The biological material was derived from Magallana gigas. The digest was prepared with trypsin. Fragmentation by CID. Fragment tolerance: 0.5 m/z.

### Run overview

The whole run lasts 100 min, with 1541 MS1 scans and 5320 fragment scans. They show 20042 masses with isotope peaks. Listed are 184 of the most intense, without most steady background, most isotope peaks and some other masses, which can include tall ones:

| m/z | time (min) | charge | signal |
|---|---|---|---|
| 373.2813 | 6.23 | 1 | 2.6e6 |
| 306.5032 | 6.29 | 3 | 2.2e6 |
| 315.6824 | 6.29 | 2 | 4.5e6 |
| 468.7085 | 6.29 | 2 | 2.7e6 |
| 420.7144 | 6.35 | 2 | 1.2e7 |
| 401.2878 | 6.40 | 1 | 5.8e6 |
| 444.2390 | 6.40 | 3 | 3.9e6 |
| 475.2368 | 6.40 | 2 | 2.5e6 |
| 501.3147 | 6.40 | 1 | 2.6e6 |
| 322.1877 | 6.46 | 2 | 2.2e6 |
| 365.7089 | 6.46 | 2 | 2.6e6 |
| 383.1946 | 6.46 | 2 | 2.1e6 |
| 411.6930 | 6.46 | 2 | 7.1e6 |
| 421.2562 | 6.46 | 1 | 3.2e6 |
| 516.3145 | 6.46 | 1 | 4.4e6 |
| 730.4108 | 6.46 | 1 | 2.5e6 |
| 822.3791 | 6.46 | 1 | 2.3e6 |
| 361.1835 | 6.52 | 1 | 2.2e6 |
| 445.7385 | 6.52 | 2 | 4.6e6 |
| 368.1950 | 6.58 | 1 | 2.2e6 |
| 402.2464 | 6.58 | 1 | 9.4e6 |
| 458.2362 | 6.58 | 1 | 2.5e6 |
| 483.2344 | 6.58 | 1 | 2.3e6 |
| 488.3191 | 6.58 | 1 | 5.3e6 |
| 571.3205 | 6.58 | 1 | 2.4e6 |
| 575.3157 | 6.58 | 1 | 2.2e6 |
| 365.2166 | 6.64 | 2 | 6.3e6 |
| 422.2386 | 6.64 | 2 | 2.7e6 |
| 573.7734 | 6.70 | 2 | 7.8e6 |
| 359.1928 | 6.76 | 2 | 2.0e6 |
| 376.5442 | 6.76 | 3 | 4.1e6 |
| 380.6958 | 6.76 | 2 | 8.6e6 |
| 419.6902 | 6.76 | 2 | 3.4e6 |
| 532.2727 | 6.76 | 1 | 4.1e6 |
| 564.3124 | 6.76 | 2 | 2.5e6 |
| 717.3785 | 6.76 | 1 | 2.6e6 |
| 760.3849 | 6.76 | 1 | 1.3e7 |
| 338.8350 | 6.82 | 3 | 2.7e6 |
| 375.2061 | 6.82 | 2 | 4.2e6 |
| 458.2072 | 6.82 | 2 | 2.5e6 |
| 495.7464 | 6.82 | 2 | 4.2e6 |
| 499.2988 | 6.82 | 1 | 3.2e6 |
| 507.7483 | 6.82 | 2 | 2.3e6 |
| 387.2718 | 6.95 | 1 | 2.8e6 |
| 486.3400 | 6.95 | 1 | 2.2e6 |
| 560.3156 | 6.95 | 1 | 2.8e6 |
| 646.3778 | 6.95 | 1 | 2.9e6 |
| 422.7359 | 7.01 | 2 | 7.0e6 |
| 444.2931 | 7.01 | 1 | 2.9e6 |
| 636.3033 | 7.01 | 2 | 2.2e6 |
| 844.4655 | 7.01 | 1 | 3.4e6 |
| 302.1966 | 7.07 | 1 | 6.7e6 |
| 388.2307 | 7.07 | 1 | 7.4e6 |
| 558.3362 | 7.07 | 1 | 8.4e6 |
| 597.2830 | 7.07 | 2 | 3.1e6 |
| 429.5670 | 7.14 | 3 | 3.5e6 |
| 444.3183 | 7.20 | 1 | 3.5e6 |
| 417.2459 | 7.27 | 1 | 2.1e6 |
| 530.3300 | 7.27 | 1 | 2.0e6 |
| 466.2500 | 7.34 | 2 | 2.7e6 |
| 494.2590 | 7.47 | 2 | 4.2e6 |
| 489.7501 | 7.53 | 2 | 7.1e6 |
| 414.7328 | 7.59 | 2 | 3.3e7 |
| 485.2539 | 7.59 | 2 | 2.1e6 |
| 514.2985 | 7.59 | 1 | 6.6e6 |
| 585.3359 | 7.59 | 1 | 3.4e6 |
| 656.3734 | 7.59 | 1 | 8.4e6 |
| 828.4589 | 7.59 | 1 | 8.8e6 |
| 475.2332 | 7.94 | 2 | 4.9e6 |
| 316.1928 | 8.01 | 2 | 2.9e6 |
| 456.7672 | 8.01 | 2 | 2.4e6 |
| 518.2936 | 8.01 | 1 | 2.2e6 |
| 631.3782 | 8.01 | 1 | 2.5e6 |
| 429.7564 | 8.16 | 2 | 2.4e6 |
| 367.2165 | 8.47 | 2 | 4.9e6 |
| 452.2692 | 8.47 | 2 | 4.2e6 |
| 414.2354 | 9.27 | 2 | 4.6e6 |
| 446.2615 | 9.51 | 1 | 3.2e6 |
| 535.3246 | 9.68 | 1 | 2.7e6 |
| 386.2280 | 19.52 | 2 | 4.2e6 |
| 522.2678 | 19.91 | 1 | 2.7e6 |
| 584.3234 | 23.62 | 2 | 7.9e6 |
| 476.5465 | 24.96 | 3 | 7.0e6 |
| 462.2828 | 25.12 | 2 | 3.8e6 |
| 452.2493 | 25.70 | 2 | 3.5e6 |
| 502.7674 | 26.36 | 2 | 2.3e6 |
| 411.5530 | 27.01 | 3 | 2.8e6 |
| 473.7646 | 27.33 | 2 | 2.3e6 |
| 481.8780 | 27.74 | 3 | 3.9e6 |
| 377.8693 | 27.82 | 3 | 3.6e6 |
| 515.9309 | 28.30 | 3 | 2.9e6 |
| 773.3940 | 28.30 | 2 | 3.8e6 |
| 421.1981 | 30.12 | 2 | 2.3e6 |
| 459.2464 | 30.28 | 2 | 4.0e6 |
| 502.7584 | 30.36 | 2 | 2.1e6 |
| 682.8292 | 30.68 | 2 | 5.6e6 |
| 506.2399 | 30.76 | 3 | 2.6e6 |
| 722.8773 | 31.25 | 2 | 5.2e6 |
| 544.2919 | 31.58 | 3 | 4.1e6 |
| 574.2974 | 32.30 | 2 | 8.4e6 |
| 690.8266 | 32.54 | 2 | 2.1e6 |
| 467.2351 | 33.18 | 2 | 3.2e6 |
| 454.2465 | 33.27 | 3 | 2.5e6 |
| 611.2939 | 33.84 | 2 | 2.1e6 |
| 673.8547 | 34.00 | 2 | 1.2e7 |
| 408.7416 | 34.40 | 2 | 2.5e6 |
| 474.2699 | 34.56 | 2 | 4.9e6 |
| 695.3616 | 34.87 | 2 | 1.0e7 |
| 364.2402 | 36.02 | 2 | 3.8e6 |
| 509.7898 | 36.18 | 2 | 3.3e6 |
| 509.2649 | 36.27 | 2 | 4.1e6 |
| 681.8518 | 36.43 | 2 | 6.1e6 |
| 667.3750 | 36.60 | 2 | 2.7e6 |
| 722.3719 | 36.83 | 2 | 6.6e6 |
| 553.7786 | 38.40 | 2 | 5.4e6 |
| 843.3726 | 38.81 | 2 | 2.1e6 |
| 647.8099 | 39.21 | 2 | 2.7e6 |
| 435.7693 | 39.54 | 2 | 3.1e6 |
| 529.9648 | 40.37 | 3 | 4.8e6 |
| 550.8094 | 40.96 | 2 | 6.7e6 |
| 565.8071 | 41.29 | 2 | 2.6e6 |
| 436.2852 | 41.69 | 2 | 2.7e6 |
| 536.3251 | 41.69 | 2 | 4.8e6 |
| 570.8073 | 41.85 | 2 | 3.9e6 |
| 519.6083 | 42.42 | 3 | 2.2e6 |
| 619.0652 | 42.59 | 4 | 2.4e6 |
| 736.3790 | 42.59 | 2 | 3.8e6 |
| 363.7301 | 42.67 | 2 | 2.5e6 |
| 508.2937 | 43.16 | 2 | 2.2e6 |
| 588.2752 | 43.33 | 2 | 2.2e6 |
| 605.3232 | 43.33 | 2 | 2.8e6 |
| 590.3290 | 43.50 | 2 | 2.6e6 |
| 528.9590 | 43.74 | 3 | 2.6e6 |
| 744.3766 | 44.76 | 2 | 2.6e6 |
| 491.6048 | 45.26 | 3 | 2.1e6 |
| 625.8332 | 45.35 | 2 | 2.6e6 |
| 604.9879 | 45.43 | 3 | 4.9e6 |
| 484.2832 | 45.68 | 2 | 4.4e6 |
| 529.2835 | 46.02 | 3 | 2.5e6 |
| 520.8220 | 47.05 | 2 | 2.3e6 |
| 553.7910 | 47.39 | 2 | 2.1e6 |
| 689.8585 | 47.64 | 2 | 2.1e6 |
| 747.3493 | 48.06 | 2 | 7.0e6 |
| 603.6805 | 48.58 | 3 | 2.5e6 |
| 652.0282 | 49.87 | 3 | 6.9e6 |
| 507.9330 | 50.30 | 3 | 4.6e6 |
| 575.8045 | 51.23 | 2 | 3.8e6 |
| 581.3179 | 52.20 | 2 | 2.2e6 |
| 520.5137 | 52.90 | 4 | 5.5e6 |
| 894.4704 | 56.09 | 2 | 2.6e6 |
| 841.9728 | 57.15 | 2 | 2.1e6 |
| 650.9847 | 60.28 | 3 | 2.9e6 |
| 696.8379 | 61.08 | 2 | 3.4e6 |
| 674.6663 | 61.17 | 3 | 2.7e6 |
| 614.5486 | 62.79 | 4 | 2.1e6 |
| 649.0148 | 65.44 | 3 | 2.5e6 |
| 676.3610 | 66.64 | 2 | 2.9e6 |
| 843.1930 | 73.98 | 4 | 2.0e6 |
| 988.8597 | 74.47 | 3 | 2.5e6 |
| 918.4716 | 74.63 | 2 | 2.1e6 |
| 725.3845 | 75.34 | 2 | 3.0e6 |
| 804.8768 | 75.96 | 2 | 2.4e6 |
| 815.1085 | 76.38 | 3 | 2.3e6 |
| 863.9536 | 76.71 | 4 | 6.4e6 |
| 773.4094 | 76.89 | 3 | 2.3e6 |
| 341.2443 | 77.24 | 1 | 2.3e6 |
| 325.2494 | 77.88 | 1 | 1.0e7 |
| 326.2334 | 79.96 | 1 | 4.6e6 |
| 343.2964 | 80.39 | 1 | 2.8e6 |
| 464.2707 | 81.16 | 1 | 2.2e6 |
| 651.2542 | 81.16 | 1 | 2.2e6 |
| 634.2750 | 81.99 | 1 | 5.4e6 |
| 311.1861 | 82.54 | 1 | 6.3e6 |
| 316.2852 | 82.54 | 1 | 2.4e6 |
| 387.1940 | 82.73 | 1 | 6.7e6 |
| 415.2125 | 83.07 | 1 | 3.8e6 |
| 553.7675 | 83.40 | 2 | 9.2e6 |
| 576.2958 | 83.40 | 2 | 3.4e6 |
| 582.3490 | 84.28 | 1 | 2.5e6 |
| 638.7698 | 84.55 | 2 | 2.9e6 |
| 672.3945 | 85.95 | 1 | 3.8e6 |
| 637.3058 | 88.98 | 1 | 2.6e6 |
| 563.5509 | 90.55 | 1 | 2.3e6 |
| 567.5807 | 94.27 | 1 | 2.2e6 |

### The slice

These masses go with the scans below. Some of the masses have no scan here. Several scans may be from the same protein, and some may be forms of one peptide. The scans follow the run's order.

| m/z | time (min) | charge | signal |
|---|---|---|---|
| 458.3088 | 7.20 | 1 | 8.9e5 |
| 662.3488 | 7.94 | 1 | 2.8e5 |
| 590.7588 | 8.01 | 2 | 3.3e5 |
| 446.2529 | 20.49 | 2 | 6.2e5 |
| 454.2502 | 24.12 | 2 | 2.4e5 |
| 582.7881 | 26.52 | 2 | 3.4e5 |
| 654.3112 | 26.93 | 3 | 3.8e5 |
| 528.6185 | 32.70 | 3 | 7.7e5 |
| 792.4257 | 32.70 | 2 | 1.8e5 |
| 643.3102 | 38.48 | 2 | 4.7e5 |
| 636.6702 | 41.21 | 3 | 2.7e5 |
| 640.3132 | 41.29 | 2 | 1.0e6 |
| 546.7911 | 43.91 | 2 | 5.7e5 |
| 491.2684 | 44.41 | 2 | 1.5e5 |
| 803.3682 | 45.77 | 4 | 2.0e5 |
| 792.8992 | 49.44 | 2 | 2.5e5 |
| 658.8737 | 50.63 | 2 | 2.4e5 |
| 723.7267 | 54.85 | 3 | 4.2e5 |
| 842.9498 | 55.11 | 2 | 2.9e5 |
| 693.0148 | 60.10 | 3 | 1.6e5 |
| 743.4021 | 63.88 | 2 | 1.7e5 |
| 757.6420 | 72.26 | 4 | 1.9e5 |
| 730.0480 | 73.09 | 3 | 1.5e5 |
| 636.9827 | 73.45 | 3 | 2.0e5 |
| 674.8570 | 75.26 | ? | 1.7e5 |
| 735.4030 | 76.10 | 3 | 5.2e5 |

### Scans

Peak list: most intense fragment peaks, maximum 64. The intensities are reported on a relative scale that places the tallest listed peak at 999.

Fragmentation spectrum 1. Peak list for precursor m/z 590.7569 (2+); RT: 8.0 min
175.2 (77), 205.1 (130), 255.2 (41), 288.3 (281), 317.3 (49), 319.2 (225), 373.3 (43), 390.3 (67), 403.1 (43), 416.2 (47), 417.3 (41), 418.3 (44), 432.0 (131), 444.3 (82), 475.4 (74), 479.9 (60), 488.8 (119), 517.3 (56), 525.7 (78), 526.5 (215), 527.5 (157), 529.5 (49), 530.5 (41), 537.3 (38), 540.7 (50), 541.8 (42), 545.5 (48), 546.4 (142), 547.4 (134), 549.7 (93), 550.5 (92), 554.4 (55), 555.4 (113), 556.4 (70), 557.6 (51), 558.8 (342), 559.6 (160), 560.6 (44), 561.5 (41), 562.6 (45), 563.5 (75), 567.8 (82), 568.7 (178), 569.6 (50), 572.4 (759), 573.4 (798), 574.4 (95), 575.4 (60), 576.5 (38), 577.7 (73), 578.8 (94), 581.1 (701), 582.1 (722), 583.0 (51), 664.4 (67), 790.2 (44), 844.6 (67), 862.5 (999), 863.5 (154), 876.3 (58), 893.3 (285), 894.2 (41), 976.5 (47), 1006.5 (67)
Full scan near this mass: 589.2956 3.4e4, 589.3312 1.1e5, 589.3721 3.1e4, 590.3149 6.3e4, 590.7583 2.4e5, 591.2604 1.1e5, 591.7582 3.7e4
Proposed sequence: M(ox)GNPTNM(ox)DIR - secure, 99%
Source protein: EF-hand calcium-binding domain-containing protein 6 (CGI_10014601, K1PYF0, Magallana gigas)
Annotated peaks:
175.2	y1
205.1	b2
288.3	y2
319.2	b3
416.2	b4
432.0	y7++
488.8	y8++
582.1	precursor-H2O++
664.4	y5
862.5	y7
863.5	y7 13C
876.3	b8-NH3
893.3	b8
894.2	b8 13C
976.5	y8
1006.5	b9

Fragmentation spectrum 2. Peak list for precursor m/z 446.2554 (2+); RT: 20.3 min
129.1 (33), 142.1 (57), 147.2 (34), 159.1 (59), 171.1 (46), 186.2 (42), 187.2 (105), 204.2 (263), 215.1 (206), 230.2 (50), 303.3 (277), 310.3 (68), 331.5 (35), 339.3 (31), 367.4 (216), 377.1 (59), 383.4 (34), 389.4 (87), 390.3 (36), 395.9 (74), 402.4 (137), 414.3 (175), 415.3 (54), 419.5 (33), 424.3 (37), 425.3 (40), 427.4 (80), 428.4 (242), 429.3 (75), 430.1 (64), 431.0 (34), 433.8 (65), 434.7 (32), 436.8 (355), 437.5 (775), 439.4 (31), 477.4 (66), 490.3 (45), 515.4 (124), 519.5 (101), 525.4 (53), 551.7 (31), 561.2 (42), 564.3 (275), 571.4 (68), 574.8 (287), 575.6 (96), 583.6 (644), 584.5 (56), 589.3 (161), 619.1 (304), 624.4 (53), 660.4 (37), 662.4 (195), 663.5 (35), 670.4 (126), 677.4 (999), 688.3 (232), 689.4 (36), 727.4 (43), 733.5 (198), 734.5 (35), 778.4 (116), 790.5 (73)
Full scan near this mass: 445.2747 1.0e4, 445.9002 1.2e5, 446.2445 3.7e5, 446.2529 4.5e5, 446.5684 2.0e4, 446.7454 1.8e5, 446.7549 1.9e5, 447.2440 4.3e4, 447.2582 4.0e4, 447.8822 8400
Proposed sequence: TGAM(ox)LVVGK - secure, 99%
Source protein: CUB domain-containing protein (A0A8W8LD51, Magallana gigas)
Annotated peaks:
129.1	y1-H2O
147.2	y1
159.1	b2
186.2	y2-H2O
187.2	y2-NH3
204.2	y2
230.2	b3
303.3	y3
367.4	y7++
377.1	b4
402.4	y4
437.5	precursor-H2O++
490.3	b5
515.4	y5
571.4	b6-H2O
589.3	b6
660.4	a7
662.4	y6
663.5	y6 13C
670.4	b7-H2O
688.3	b7
689.4	b7 13C
727.4	b8-H2O
733.5	y7
734.5	y7 13C
790.5	y8

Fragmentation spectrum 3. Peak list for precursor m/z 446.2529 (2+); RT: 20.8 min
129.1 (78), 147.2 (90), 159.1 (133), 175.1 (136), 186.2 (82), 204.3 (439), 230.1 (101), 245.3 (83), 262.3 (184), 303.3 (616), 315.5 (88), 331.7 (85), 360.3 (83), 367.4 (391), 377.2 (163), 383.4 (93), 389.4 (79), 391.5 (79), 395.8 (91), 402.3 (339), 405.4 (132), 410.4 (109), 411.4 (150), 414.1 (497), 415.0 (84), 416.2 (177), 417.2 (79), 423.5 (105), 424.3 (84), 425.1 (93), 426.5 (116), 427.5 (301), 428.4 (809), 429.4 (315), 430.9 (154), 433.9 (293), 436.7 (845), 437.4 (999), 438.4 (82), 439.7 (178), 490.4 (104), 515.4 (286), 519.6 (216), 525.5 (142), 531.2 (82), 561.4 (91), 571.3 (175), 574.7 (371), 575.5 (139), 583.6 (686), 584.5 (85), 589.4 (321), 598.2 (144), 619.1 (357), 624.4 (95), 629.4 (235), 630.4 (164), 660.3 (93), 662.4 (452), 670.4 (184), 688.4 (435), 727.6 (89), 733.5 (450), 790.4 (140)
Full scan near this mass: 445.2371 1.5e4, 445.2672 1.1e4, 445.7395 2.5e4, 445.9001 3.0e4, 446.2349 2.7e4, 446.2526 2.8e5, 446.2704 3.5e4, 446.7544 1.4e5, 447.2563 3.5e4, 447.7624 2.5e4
Same precursor as scan 2. Recurring here: scan 2's y2, y3, y4, y5, y6, y7, y7++ and y8.
Proposed sequence: TGAM(ox)LVVGK - secure, 99%
Source protein: CUB domain-containing protein (A0A8W8LD51, Magallana gigas)
Annotated peaks:
129.1	y1-H2O
147.2	y1
159.1	b2
204.3	y2
230.1	b3
303.3	y3
367.4	y7++
377.2	b4
395.8	y8++
402.3	y4
437.4	precursor-H2O++
515.4	y5
571.3	b6-H2O
589.4	b6
662.4	y6
670.4	b7-H2O
688.4	b7
733.5	y7
790.4	y8

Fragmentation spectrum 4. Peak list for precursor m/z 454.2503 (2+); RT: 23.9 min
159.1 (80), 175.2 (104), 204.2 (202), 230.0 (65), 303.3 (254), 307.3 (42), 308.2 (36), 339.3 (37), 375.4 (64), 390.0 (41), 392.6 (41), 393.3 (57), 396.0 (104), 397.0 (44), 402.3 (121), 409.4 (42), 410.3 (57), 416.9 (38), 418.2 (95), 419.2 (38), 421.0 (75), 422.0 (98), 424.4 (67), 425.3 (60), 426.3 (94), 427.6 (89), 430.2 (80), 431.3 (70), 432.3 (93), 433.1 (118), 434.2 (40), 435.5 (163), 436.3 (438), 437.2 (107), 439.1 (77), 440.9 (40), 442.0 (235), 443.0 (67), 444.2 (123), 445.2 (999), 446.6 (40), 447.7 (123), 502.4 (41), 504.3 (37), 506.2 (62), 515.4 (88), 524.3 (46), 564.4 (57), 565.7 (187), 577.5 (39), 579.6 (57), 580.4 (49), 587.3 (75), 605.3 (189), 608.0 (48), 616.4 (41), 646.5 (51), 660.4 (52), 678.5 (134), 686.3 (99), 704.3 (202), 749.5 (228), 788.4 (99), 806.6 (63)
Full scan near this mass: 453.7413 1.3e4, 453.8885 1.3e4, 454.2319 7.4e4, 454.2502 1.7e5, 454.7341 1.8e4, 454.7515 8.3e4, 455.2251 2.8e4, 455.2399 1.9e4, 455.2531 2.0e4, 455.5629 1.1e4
Relative to scan 2, this peptide measures about 15.99 Da heavier. Shared peaks include scan 2's b2, y2, y3, y4 and y5. Moved by the same mass: that scan's b4 to 393.3, b5 to 506.2, b6 to 605.3, b7 to 704.3, y6 to 678.5.
Proposed sequence: TGAM(diox)LVVGK - probable, 90%
Source protein: CUB domain-containing protein (A0A8W8LD51, Magallana gigas)
Annotated peaks:
159.1	b2
204.2	y2
303.3	y3
393.3	b4
402.3	y4
445.2	precursor-H2O++
506.2	b5
515.4	y5
587.3	b6-H2O
605.3	b6
678.5	y6
686.3	b7-H2O
704.3	b7
749.5	y7
806.6	y8

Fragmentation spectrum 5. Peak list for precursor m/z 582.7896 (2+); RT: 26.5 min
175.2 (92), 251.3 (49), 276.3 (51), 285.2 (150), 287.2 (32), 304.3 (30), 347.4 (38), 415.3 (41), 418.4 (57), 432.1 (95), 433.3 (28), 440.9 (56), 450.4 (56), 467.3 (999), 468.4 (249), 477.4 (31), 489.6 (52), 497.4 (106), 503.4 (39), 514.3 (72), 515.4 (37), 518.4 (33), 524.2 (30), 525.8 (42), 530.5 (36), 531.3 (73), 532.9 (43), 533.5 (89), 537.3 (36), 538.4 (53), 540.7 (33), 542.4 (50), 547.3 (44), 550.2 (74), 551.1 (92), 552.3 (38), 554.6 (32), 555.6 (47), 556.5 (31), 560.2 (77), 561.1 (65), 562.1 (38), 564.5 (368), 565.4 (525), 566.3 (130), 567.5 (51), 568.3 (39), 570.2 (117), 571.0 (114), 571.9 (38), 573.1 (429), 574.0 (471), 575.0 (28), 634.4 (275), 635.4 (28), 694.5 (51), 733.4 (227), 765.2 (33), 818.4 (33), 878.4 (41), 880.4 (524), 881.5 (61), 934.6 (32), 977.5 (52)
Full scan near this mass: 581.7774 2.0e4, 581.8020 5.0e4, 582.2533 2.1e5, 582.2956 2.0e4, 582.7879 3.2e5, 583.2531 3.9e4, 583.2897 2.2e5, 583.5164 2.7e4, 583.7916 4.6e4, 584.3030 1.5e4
Proposed sequence: NGIM(ox)VTDAATR - secure, 99%
Source protein: G-protein coupled receptor 133 (A0A8W8NH01, Magallana gigas)
Annotated peaks:
175.2	y1
276.3	y2
285.2	b3
347.4	y3
415.3	b4-NH3
418.4	y4
432.1	b4
433.3	b4 13C
497.4	y9++
514.3	b5-NH3
525.8	y10++
531.3	b5
533.5	y5
574.0	precursor-H2O++
634.4	y6
635.4	y6 13C
733.4	y7
818.4	b8
880.4	y8
881.5	y8 13C

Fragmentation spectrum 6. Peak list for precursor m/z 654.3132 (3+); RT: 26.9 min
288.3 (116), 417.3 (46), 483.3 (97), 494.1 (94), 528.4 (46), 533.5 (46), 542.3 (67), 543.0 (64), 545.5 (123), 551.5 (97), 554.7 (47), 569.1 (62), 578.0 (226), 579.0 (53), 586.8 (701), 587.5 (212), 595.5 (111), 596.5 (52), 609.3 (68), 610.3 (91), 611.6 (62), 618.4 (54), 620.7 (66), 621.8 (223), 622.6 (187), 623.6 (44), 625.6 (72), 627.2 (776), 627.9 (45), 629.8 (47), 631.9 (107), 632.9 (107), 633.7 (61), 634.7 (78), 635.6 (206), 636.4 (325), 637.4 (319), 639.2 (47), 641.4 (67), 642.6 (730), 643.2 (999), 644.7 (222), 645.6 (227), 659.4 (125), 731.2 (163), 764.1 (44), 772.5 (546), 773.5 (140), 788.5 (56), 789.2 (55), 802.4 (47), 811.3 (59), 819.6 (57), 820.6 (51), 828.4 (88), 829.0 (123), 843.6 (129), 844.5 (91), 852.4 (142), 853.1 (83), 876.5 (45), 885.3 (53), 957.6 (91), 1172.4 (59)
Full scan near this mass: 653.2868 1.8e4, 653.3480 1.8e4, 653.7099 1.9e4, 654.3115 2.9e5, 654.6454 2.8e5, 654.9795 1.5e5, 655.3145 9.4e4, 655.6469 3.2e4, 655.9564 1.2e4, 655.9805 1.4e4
Proposed sequence: QEQDKNNM(ox)NALNQELR - secure, 99%
Source protein: Rootletin-like coiled-coil domain-containing protein (A0A8W8K042, Magallana gigas)
Annotated peaks:
288.3	y2
417.3	y3
483.3	b4-H2O
528.4	y4-NH3
545.5	y4
595.5	b10++
610.3	y10++
641.4	y5-H2O
659.4	y5
731.2	y12++
772.5	y6
773.5	y6 13C
788.5	y13++
828.4	b14-H2O++
843.6	y7
852.4	y14++
957.6	y8

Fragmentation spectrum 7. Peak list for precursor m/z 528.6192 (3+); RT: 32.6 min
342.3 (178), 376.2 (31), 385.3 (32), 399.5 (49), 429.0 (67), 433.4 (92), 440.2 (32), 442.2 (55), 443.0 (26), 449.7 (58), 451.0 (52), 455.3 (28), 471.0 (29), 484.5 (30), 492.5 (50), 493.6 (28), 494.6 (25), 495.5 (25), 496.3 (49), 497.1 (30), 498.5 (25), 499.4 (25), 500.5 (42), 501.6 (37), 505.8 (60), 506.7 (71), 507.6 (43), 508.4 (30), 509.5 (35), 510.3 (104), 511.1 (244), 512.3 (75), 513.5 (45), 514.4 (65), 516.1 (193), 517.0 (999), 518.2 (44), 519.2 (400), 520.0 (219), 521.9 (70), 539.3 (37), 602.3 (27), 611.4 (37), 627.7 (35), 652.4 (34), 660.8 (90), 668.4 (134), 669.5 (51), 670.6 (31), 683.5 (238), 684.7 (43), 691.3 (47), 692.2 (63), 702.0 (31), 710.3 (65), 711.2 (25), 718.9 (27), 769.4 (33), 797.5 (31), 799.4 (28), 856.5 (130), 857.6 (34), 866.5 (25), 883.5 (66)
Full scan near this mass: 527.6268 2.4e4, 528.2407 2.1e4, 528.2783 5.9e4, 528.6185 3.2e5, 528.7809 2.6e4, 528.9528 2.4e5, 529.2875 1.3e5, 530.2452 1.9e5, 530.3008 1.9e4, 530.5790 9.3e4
Proposed sequence: EGDRVETNPQLVVK - secure, 99%
Source protein: Hypoxia up-regulated protein 1 (CGI_10027129, K1QBF7, Magallana gigas)
Annotated peaks:
342.3	y6++
660.8	b12-H2O++
668.4	b6-H2O
669.5	b6-H2O 13C
683.5	y6
684.7	y6 13C
797.5	y7

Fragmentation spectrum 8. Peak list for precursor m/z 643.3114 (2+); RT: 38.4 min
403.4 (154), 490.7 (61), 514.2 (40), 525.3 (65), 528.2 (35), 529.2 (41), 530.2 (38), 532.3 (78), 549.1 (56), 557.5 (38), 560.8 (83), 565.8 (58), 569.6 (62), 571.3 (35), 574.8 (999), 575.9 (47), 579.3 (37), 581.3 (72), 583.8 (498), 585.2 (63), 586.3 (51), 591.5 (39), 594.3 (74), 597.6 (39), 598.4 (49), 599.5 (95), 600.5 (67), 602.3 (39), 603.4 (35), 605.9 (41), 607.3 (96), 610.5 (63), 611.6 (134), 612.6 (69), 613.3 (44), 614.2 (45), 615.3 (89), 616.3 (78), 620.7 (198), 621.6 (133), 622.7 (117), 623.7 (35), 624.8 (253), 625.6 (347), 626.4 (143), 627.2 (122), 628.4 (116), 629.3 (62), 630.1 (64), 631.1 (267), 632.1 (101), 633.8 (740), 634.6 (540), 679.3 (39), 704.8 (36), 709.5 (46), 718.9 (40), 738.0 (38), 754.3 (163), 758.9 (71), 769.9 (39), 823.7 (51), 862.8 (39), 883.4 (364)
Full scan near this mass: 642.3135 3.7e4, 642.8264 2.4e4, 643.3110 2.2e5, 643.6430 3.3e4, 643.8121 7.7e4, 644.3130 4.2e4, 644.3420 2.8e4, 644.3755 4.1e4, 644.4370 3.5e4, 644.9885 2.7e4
Proposed sequence: HLQDLM(ox)EPSVT - secure, 98%
Source protein: CUB domain-containing protein (A0A8W8LD51, Magallana gigas)
Annotated peaks:
403.4	y4
532.3	y5
583.8	b10++
607.3	b5
679.3	y6
754.3	b6
883.4	b7

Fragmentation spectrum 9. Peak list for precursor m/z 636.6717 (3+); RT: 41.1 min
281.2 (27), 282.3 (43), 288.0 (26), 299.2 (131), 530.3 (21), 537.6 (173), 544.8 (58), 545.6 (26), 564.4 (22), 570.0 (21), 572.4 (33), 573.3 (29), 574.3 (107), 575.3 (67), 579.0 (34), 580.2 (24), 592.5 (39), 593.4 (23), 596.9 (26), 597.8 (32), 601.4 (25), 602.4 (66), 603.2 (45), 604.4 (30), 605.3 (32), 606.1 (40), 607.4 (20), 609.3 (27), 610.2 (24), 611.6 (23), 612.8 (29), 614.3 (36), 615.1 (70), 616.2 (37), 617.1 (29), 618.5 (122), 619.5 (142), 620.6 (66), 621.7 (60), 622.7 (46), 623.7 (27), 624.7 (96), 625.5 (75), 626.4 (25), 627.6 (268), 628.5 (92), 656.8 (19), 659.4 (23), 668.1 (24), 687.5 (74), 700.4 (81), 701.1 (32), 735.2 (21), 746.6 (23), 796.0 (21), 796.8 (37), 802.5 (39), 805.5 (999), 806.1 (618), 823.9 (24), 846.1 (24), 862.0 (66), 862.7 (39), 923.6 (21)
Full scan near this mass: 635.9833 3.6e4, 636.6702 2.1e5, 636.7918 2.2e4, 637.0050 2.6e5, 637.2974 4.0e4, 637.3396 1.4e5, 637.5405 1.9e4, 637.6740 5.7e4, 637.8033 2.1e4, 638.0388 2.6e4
Proposed sequence: QGIPISRPAADDLPNTSR - secure, 99%
Source protein: phosphatidylinositol-3,4,5-trisphosphate 5-phosphatase (A0A8W8ILR7, Magallana gigas)
Annotated peaks:
299.2	b3
537.6	y15+++
574.3	y5
687.5	y6
700.4	y13++
802.5	y7
805.5	y15++

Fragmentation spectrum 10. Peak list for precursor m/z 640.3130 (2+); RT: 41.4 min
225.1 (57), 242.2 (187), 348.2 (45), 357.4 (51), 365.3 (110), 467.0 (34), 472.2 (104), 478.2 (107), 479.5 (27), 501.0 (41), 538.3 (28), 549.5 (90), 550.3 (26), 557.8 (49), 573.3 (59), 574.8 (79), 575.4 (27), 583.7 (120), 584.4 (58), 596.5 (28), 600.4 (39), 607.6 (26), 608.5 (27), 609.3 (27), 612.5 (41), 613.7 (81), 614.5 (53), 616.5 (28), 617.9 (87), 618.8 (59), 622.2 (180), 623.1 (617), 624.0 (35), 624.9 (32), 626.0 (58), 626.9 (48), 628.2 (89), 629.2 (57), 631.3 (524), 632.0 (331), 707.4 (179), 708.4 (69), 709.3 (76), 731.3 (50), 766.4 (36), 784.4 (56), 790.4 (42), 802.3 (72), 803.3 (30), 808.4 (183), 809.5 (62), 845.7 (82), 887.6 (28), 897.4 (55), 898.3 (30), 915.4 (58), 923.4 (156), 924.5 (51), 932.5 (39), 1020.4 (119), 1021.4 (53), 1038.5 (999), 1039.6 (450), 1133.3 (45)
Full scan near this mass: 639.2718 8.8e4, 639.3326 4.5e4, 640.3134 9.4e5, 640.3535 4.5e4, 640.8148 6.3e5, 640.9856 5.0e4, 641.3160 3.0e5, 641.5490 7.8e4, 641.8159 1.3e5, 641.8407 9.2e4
Proposed sequence: LQDDTGTALW(diox)K - probable, 90%
Source protein: CUB domain-containing protein (A0A8W8LD51, Magallana gigas)
Annotated peaks:
225.1	b2-NH3
242.2	b2
348.2	y2-NH3
365.3	y2
472.2	b4
478.2	y3
549.5	y4
550.3	y4 13C
573.3	b5
583.7	y10++
631.3	precursor-H2O++
707.4	y6
708.4	y6 13C
731.3	b7
784.4	b8-H2O
790.4	y7-H2O
802.3	b8
803.3	b8 13C
808.4	y7
809.5	y7 13C
897.4	b9-H2O
898.3	b9-H2O 13C
915.4	b9
923.4	y8
924.5	y8 13C
1020.4	y9-H2O
1038.5	y9
1039.6	y9 13C

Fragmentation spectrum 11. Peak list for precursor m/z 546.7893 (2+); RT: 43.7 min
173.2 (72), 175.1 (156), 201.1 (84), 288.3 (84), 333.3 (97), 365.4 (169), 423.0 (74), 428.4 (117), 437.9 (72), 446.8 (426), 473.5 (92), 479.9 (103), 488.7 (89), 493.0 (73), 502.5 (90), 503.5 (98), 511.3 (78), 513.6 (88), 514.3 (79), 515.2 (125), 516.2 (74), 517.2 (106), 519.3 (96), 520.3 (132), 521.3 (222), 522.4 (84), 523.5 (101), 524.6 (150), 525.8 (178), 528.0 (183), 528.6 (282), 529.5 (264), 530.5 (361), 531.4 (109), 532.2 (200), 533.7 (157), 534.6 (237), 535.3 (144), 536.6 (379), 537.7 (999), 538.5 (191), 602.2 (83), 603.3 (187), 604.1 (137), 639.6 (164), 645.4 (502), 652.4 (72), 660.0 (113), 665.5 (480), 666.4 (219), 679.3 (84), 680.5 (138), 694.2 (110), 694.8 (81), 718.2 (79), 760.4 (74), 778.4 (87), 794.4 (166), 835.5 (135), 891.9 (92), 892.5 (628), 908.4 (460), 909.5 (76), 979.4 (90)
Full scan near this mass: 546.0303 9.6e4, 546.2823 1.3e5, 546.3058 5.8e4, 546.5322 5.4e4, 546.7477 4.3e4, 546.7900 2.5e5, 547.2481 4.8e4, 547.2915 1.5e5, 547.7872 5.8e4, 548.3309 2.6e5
Proposed sequence: SLGGLEM(ox)TLR - secure, 99%
Source protein: Hypoxia up-regulated protein 1 (CGI_10027129, K1QBF7, Magallana gigas)
Annotated peaks:
173.2	a2
175.1	y1
201.1	b2
288.3	y2
333.3	y5++
428.4	b5
437.9	y8-H2O++
446.8	y8++
503.5	y9++
519.3	y4-NH3
536.6	y4
537.7	precursor-H2O++
665.5	y5
666.4	y5 13C
760.4	y6-H2O
778.4	y6
835.5	y7
892.5	y8

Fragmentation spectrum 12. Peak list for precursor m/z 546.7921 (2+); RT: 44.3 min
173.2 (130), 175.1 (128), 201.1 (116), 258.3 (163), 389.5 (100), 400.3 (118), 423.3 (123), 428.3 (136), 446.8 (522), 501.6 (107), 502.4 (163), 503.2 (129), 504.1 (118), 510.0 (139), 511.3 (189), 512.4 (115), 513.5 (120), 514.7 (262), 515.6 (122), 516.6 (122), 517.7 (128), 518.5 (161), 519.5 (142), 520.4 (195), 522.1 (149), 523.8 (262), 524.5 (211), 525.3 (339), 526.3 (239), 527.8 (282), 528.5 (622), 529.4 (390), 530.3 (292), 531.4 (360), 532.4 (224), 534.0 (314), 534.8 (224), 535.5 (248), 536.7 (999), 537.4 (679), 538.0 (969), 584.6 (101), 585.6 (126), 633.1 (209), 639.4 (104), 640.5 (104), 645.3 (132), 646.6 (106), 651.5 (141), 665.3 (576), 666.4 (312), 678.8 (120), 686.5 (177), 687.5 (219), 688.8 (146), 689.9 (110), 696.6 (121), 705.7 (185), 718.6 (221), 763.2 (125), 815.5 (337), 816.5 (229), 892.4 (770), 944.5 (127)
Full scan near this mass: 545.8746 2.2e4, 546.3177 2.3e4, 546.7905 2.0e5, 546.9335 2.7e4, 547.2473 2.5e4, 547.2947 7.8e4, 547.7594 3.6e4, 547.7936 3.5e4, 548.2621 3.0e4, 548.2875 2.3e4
The same precursor as scan 11. Recurring here: that scan's b2, b5, y1, y5, y8 and y8++.
Proposed sequence: SLGGLEM(ox)TLR - secure, 99%
Source protein: Hypoxia up-regulated protein 1 (CGI_10027129, K1QBF7, Magallana gigas)
Annotated peaks:
173.2	a2
175.1	y1
201.1	b2
258.3	b3
428.3	b5
446.8	y8++
538.0	precursor-H2O++
665.3	y5
666.4	y5 13C
892.4	y8

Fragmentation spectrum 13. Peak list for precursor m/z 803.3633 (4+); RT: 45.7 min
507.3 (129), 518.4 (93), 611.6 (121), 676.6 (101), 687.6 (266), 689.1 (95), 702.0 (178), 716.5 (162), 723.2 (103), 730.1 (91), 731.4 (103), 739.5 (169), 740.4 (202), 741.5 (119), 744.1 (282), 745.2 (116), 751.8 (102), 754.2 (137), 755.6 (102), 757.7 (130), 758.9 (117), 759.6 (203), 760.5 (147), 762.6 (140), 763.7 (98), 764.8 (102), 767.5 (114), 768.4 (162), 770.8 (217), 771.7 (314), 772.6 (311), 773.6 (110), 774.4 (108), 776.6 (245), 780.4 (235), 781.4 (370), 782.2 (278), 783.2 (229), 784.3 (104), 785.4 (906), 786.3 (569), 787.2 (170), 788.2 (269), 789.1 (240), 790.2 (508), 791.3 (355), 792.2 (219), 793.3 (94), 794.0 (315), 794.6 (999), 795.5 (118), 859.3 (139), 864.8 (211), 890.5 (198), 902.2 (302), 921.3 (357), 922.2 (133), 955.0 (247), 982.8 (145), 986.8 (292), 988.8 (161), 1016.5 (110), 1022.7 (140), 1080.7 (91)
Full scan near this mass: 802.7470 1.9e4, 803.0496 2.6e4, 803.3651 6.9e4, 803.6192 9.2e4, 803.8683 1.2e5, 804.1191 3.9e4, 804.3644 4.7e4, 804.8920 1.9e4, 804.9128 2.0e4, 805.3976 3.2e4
Proposed sequence: RGEEKSEGEEEILQLDEGEGSEGSEGTTTK - probable, 90%
Source protein: Hypoxia up-regulated protein 1 (CGI_10027129, K1QBF7, Magallana gigas)
Annotated peaks:
507.3	y5
723.2	y7
780.4	y8
864.8	b15++
902.2	b25+++
921.3	b26+++
986.8	b17++

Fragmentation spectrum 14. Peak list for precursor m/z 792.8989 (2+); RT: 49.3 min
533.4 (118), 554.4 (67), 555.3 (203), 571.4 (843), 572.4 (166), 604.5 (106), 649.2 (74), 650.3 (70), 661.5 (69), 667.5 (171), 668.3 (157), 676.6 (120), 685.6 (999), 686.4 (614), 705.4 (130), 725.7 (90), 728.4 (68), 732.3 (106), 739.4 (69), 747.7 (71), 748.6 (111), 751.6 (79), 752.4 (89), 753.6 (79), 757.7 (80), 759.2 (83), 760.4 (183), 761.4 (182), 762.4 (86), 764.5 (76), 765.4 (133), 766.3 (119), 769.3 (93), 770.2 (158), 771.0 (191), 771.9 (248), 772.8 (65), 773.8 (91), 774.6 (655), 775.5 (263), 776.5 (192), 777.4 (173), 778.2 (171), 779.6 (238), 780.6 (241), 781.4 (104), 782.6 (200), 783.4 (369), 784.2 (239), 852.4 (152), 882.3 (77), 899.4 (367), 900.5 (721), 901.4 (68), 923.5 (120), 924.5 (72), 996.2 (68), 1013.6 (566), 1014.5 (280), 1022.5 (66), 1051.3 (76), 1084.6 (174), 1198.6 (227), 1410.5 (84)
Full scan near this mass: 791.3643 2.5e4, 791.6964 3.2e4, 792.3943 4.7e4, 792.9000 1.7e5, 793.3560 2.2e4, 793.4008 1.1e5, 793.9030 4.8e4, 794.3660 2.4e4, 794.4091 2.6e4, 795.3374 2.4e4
Proposed sequence: TGEVNALDVDPEAVR - secure, 99%
Source protein: Rootletin-like coiled-coil domain-containing protein (A0A8W8K042, Magallana gigas)
Annotated peaks:
555.3	b6-NH3
571.4	y5
667.5	b7-H2O
685.6	b7
686.4	y6
784.2	precursor-H2O++
899.4	b9
900.5	y8
901.4	y8 13C
1013.6	y9
1084.6	y10
1198.6	y11

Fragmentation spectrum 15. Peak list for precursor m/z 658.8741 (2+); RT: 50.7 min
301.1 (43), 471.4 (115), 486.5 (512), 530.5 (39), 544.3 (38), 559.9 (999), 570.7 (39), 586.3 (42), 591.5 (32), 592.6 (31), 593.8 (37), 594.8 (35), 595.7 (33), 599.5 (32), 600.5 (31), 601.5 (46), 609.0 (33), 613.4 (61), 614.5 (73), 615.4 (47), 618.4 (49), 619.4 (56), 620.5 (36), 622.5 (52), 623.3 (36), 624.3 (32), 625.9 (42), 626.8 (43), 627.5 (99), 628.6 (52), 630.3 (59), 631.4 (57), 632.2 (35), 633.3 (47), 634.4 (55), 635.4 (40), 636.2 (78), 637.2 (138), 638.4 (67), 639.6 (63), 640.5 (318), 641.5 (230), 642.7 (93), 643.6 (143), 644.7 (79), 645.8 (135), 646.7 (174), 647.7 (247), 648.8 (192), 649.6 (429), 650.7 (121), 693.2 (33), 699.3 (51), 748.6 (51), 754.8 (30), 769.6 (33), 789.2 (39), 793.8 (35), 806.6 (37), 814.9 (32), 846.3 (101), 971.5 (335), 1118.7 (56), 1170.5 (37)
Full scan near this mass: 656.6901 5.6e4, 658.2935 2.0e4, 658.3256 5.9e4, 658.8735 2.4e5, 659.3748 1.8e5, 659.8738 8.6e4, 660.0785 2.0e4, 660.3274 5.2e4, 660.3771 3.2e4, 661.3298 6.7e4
Proposed sequence: VVFPQQFPVQK - secure, 99%
Source protein: G-protein coupled receptor 133 (A0A8W8NH01, Magallana gigas)
Annotated peaks:
471.4	y4
486.5	y8++
559.9	y9++
618.4	y5
649.6	precursor-H2O++
699.3	b6
846.3	b7
971.5	y8
1118.7	y9
1170.5	b10

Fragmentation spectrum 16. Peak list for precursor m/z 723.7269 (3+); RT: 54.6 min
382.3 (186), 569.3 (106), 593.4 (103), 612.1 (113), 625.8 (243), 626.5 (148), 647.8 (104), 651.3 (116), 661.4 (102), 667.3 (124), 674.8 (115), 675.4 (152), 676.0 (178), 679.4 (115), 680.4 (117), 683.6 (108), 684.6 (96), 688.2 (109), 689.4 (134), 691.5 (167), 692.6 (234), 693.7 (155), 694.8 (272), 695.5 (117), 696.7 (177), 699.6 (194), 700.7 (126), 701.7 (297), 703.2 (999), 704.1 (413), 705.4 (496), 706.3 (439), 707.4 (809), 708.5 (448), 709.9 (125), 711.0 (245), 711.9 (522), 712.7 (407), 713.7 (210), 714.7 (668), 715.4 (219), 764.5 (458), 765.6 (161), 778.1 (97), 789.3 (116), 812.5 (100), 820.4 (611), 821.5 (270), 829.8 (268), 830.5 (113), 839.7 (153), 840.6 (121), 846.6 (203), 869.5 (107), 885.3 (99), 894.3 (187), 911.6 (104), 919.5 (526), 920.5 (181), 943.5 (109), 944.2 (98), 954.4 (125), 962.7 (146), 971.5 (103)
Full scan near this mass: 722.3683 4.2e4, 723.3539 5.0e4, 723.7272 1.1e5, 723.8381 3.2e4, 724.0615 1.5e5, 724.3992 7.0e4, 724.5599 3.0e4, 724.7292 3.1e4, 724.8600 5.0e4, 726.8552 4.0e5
Proposed sequence: IGLVKPGVPM(ox)EIVLNDESSR - secure, 99%
Source protein: Hypoxia up-regulated protein 1 (CGI_10027129, K1QBF7, Magallana gigas)
Annotated peaks:
569.3	b11++
593.4	y5
625.8	b12++
675.4	b13++
703.2	y12++
707.4	y6
708.5	y6 13C
764.5	b8
765.6	b8 13C
789.3	b15++
820.4	y7
821.5	y7 13C
829.8	y15++
846.6	b16++
894.3	y16++
919.5	y8
920.5	y8 13C
943.5	y17++
954.4	b18++

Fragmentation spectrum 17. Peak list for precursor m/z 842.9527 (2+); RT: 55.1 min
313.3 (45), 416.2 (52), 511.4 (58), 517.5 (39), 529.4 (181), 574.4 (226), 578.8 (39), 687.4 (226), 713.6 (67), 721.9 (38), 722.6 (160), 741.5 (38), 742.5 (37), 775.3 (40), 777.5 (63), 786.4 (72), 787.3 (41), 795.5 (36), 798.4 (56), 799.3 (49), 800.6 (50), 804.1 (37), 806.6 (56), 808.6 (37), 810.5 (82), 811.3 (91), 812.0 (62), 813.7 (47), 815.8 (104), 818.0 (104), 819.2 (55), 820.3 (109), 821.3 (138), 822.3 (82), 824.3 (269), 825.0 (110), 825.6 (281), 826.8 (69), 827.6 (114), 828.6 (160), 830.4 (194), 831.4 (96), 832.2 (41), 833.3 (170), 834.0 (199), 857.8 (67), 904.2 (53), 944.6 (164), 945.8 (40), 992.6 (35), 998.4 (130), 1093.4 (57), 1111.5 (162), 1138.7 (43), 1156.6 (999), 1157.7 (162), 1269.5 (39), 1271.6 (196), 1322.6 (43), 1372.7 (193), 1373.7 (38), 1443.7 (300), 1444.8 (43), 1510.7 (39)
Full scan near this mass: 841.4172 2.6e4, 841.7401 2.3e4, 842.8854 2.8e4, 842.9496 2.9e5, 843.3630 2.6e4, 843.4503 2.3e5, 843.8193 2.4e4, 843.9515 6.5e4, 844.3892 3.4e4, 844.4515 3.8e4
Proposed sequence: IQATDPDSGILGTAGIR - secure, 99%
Source protein: Cadherin domain-containing protein (A0A8W8LX26, Magallana gigas)
Annotated peaks:
313.3	b3
416.2	y4
529.4	b5
574.4	y6
578.8	y12++
687.4	y7
722.6	y15++
786.4	y16++
810.5	b8-H2O
811.3	b8-NH3
834.0	precursor-H2O++
944.6	y10
998.4	b10
1111.5	b11
1138.7	y12-H2O
1156.6	y12
1157.7	y12 13C
1269.5	b13
1271.6	y13
1322.6	b14-H2O
1372.7	y14
1373.7	y14 13C
1443.7	y15
1444.8	y15 13C
1510.7	b16

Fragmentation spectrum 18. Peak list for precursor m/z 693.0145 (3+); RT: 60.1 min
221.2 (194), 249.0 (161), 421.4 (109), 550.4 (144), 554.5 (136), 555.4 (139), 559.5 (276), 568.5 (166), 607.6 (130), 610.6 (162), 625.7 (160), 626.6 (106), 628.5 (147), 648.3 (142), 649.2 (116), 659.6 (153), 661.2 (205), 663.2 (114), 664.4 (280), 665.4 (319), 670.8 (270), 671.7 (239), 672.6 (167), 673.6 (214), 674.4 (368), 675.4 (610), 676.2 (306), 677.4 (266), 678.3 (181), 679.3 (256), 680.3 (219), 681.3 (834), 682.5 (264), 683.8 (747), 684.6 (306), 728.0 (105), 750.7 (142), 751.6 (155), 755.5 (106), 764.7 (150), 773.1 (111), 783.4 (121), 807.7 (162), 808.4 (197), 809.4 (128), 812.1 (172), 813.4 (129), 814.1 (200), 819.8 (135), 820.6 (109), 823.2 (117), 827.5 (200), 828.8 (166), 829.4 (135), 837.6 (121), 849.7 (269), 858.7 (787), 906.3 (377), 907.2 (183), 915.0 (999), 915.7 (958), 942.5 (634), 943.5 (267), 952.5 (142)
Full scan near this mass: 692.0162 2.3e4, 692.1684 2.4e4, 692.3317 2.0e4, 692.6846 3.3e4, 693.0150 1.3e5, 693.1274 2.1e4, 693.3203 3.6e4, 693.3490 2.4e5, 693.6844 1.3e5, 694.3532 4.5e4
Proposed sequence: TFITNTDKTLDYNEFVR - secure, 99%
Source protein: EF-hand calcium-binding domain-containing protein 6 (CGI_10014601, K1PYF0, Magallana gigas)
Annotated peaks:
221.2	a2
421.4	y3
550.4	y4
568.5	b10++
664.4	y5
764.7	b13++
827.5	y6
858.7	y14++
915.0	y15++
942.5	y7
943.5	y7 13C

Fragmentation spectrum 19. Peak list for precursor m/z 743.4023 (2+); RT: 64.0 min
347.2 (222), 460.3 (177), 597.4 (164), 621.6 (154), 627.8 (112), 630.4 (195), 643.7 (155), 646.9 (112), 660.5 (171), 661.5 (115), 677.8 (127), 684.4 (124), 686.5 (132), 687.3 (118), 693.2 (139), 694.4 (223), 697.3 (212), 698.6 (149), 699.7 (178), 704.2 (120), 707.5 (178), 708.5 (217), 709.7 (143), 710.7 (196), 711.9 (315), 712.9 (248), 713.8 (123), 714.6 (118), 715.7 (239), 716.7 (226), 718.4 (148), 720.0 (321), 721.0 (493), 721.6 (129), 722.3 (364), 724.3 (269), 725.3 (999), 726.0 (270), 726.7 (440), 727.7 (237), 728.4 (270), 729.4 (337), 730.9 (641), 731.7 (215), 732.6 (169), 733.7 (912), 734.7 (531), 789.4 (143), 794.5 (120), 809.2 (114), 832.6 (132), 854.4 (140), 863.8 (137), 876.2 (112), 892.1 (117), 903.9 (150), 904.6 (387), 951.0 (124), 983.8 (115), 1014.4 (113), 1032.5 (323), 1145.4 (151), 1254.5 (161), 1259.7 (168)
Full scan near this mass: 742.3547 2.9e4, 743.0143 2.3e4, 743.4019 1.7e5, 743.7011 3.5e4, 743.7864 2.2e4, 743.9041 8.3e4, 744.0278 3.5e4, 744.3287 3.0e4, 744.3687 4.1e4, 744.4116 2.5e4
Proposed sequence: LLNLQDESLLDGR - secure, 99%
Source protein: lysophospholipase (A0A8W8HWZ8, Magallana gigas)
Annotated peaks:
347.2	y3
460.3	y4
630.4	y11++
660.5	y6
697.3	b6
789.4	y7
904.6	y8
1032.5	y9
1145.4	y10
1259.7	y11

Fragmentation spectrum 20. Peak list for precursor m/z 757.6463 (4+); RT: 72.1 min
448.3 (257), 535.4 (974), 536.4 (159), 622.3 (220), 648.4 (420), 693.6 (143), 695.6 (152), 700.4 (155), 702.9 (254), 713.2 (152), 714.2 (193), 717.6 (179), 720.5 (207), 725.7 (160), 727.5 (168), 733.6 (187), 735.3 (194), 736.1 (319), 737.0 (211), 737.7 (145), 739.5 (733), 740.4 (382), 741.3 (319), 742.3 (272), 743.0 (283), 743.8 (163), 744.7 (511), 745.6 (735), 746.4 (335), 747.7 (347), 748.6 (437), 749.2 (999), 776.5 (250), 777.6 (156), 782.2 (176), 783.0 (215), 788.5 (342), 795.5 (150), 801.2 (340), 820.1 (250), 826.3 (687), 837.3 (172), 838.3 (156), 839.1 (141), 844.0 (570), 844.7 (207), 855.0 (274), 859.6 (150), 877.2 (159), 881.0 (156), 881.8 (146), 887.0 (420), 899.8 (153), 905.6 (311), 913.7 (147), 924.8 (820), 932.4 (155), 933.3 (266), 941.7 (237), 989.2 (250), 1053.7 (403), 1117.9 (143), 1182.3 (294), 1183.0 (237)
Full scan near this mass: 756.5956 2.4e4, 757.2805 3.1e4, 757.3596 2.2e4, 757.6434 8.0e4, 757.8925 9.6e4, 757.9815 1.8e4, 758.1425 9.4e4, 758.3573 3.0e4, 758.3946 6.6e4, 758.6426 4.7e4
Proposed sequence: QQLEEEIQALNREKGDIQEQLSSVSR - probable, 90%
Source protein: Rootletin-like coiled-coil domain-containing protein (A0A8W8K042, Magallana gigas)
Annotated peaks:
448.3	y4
535.4	y5
536.4	y5 13C
648.4	y6
776.5	y7
777.6	y7 13C
788.5	y14++
801.2	y21+++
844.0	y22+++
887.0	y23+++
905.6	y8
924.8	y24+++
941.7	b16++
989.2	b17-H2O++

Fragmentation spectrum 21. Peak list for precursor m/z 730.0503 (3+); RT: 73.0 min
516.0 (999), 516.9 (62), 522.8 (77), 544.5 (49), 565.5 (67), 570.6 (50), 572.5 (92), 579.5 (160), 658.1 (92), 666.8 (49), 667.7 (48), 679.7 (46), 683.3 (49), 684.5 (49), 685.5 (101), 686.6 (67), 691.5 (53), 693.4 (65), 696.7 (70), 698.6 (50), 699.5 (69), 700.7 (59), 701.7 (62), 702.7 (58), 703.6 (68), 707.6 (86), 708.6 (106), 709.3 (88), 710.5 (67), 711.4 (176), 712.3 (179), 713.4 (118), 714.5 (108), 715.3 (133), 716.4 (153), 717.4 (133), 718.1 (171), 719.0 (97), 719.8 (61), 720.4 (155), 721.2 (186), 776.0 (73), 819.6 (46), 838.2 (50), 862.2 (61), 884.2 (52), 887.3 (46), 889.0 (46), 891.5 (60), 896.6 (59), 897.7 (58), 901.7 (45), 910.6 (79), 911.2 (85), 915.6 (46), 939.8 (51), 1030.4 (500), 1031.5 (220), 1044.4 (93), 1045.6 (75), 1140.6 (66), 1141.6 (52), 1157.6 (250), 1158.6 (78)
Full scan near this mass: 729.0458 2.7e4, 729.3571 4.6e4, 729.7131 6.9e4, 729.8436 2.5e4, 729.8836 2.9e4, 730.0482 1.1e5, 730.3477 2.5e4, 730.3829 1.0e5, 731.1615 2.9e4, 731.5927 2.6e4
Proposed sequence: QKFLDIADLIPQM(ox)NPGGTGR via the M+1 peak - uncertain, 60%
Source protein: EF-hand calcium-binding domain-containing protein 6 (CGI_10014601, K1PYF0, Magallana gigas), if the peptide is right
Annotated peaks:
516.0	y10++
572.5	y11++
579.5	b10++
658.1	y7
1030.4	y10 or y19++
1044.4	b9
1045.6	b9 13C
1157.6	b10
1158.6	b10 13C

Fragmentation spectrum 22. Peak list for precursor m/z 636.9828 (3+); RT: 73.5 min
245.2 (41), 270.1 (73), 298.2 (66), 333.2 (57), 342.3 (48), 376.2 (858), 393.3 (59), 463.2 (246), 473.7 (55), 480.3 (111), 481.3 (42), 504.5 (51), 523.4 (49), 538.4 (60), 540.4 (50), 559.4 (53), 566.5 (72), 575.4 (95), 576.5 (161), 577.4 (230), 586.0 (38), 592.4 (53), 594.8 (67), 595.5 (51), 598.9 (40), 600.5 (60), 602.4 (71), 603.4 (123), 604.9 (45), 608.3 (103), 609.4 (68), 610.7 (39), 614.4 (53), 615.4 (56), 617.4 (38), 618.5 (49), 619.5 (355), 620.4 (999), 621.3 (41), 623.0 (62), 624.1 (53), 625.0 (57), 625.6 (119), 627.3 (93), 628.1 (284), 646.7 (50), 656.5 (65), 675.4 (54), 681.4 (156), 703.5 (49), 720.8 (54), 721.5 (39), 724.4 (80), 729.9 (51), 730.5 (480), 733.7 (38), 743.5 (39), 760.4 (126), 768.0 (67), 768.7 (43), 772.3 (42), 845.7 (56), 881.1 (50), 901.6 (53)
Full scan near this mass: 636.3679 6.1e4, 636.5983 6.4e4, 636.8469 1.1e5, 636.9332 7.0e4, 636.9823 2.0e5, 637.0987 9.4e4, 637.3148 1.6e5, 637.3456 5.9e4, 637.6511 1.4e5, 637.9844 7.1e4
Proposed sequence: DSNQYLLESVQQSLER - probable, 90%
Source protein: glutamate dehydrogenase [NAD(P)(+)] (CGI_10017227, K1QRQ2, Magallana gigas)
Annotated peaks:
538.4	y9++
575.4	b10++
608.3	b5
614.4	y5-H2O
760.4	y6

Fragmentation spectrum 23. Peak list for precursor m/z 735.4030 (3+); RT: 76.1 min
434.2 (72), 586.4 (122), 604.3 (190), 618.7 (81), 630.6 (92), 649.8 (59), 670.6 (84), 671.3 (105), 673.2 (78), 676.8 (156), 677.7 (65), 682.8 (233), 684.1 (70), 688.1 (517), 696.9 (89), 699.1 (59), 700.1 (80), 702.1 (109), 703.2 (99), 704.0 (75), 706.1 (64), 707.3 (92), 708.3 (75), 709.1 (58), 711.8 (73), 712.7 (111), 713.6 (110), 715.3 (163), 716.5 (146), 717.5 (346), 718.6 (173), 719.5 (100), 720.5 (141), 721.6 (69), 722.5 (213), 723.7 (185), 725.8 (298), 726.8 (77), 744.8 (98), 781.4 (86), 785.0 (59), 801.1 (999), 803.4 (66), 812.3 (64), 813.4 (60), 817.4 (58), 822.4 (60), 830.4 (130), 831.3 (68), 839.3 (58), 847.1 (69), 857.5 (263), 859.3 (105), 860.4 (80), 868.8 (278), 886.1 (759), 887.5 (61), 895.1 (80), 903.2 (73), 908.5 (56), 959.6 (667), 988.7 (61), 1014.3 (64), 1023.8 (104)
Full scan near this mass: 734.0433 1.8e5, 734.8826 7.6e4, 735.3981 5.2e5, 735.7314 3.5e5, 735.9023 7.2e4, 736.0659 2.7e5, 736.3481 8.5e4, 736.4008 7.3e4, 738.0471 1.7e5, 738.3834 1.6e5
Proposed sequence: ASQFGIILDDISLTHLTFGR - probable, 90%
Source protein: Prohibitin (A0A8W8L3N4, Magallana gigas)
Annotated peaks:
434.2	b4
586.4	b6-H2O
604.3	b6
630.6	y11++ or b12++
688.1	y12++
717.5	b7
718.6	b7 13C
744.8	y13++
801.1	y14++
830.4	b8
857.5	y15++
886.1	y16++
959.6	y17++
1023.8	y18++

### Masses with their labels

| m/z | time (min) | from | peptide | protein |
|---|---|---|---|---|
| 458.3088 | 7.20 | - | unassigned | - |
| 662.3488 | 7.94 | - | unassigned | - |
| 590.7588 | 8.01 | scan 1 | M(ox)GNPTNM(ox)DIR | EF-hand calcium-binding domain-containing protein 6 (K1PYF0) |
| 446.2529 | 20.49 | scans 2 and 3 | TGAM(ox)LVVGK | CUB domain-containing protein (A0A8W8LD51) |
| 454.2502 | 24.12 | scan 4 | TGAM(diox)LVVGK | CUB domain-containing protein (A0A8W8LD51) |
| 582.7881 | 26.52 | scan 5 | NGIM(ox)VTDAATR | G-protein coupled receptor 133 (A0A8W8NH01) |
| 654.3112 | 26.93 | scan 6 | QEQDKNNM(ox)NALNQELR | Rootletin-like coiled-coil domain-containing protein (A0A8W8K042) |
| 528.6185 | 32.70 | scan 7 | EGDRVETNPQLVVK | Hypoxia up-regulated protein 1 (K1QBF7) |
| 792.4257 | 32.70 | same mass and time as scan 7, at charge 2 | EGDRVETNPQLVVK | Hypoxia up-regulated protein 1 (K1QBF7) |
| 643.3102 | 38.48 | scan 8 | HLQDLM(ox)EPSVT | CUB domain-containing protein (A0A8W8LD51) |
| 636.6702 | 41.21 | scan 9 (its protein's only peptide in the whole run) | QGIPISRPAADDLPNTSR | phosphatidylinositol-3,4,5-trisphosphate 5-phosphatase (A0A8W8ILR7) (rests on one peptide) |
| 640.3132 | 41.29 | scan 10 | LQDDTGTALW(diox)K | CUB domain-containing protein (A0A8W8LD51) |
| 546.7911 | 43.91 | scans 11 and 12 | SLGGLEM(ox)TLR | Hypoxia up-regulated protein 1 (K1QBF7) |
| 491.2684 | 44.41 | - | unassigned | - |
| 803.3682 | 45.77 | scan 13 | RGEEKSEGEEEILQLDEGEGSEGSEGTTTK | Hypoxia up-regulated protein 1 (K1QBF7) |
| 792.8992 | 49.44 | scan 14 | TGEVNALDVDPEAVR | Rootletin-like coiled-coil domain-containing protein (A0A8W8K042) |
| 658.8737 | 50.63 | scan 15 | VVFPQQFPVQK | G-protein coupled receptor 133 (A0A8W8NH01) |
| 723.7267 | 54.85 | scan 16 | IGLVKPGVPM(ox)EIVLNDESSR | Hypoxia up-regulated protein 1 (K1QBF7) |
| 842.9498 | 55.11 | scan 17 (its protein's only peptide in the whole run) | IQATDPDSGILGTAGIR | Cadherin domain-containing protein (A0A8W8LX26) (rests on one peptide) |
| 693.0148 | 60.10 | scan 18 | TFITNTDKTLDYNEFVR | EF-hand calcium-binding domain-containing protein 6 (K1PYF0) |
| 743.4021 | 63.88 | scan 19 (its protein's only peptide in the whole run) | LLNLQDESLLDGR | lysophospholipase (A0A8W8HWZ8) (rests on one peptide) |
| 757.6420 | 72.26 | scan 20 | QQLEEEIQALNREKGDIQEQLSSVSR | Rootletin-like coiled-coil domain-containing protein (A0A8W8K042) |
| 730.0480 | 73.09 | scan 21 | QKFLDIADLIPQM(ox)NPGGTGR via the M+1 peak (uncertain) | EF-hand calcium-binding domain-containing protein 6 (K1PYF0), if the peptide is right |
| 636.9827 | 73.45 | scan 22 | DSNQYLLESVQQSLER | glutamate dehydrogenase [NAD(P)(+)] (K1QRQ2) |
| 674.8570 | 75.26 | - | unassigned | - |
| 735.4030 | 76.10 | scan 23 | ASQFGIILDDISLTHLTFGR | Prohibitin (A0A8W8L3N4) |

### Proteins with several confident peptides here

- Scans 1 and 18: 2 peptides of EF-hand calcium-binding domain-containing protein 6 (CGI_10014601, K1PYF0, Magallana gigas). These scans cover residues 30-39 and 700-716 of its 958 residues. Scan 21 may belong here too.
- Scans 2, 3, 4, 8 and 10: 3 peptides of CUB domain-containing protein (A0A8W8LD51, Magallana gigas). These scans cover residues 62-70, 261-271 and 506-516 of its 516 residues.
- Scans 5 and 15: 2 peptides of G-protein coupled receptor 133 (A0A8W8NH01, Magallana gigas). These scans cover residues 58-68 and 361-371 of its 1235 residues.
- Scans 6, 14 and 20: 3 peptides of Rootletin-like coiled-coil domain-containing protein (A0A8W8K042, Magallana gigas). These scans cover residues 863-888, 1150-1165 and 1565-1579 of its 2173 residues.
- Scans 7, 11, 12, 13 and 16: 4 peptides of Hypoxia up-regulated protein 1 (CGI_10027129, K1QBF7, Magallana gigas). These scans cover residues 51-70, 256-269, 276-285 and 977-1006 of its 1022 residues.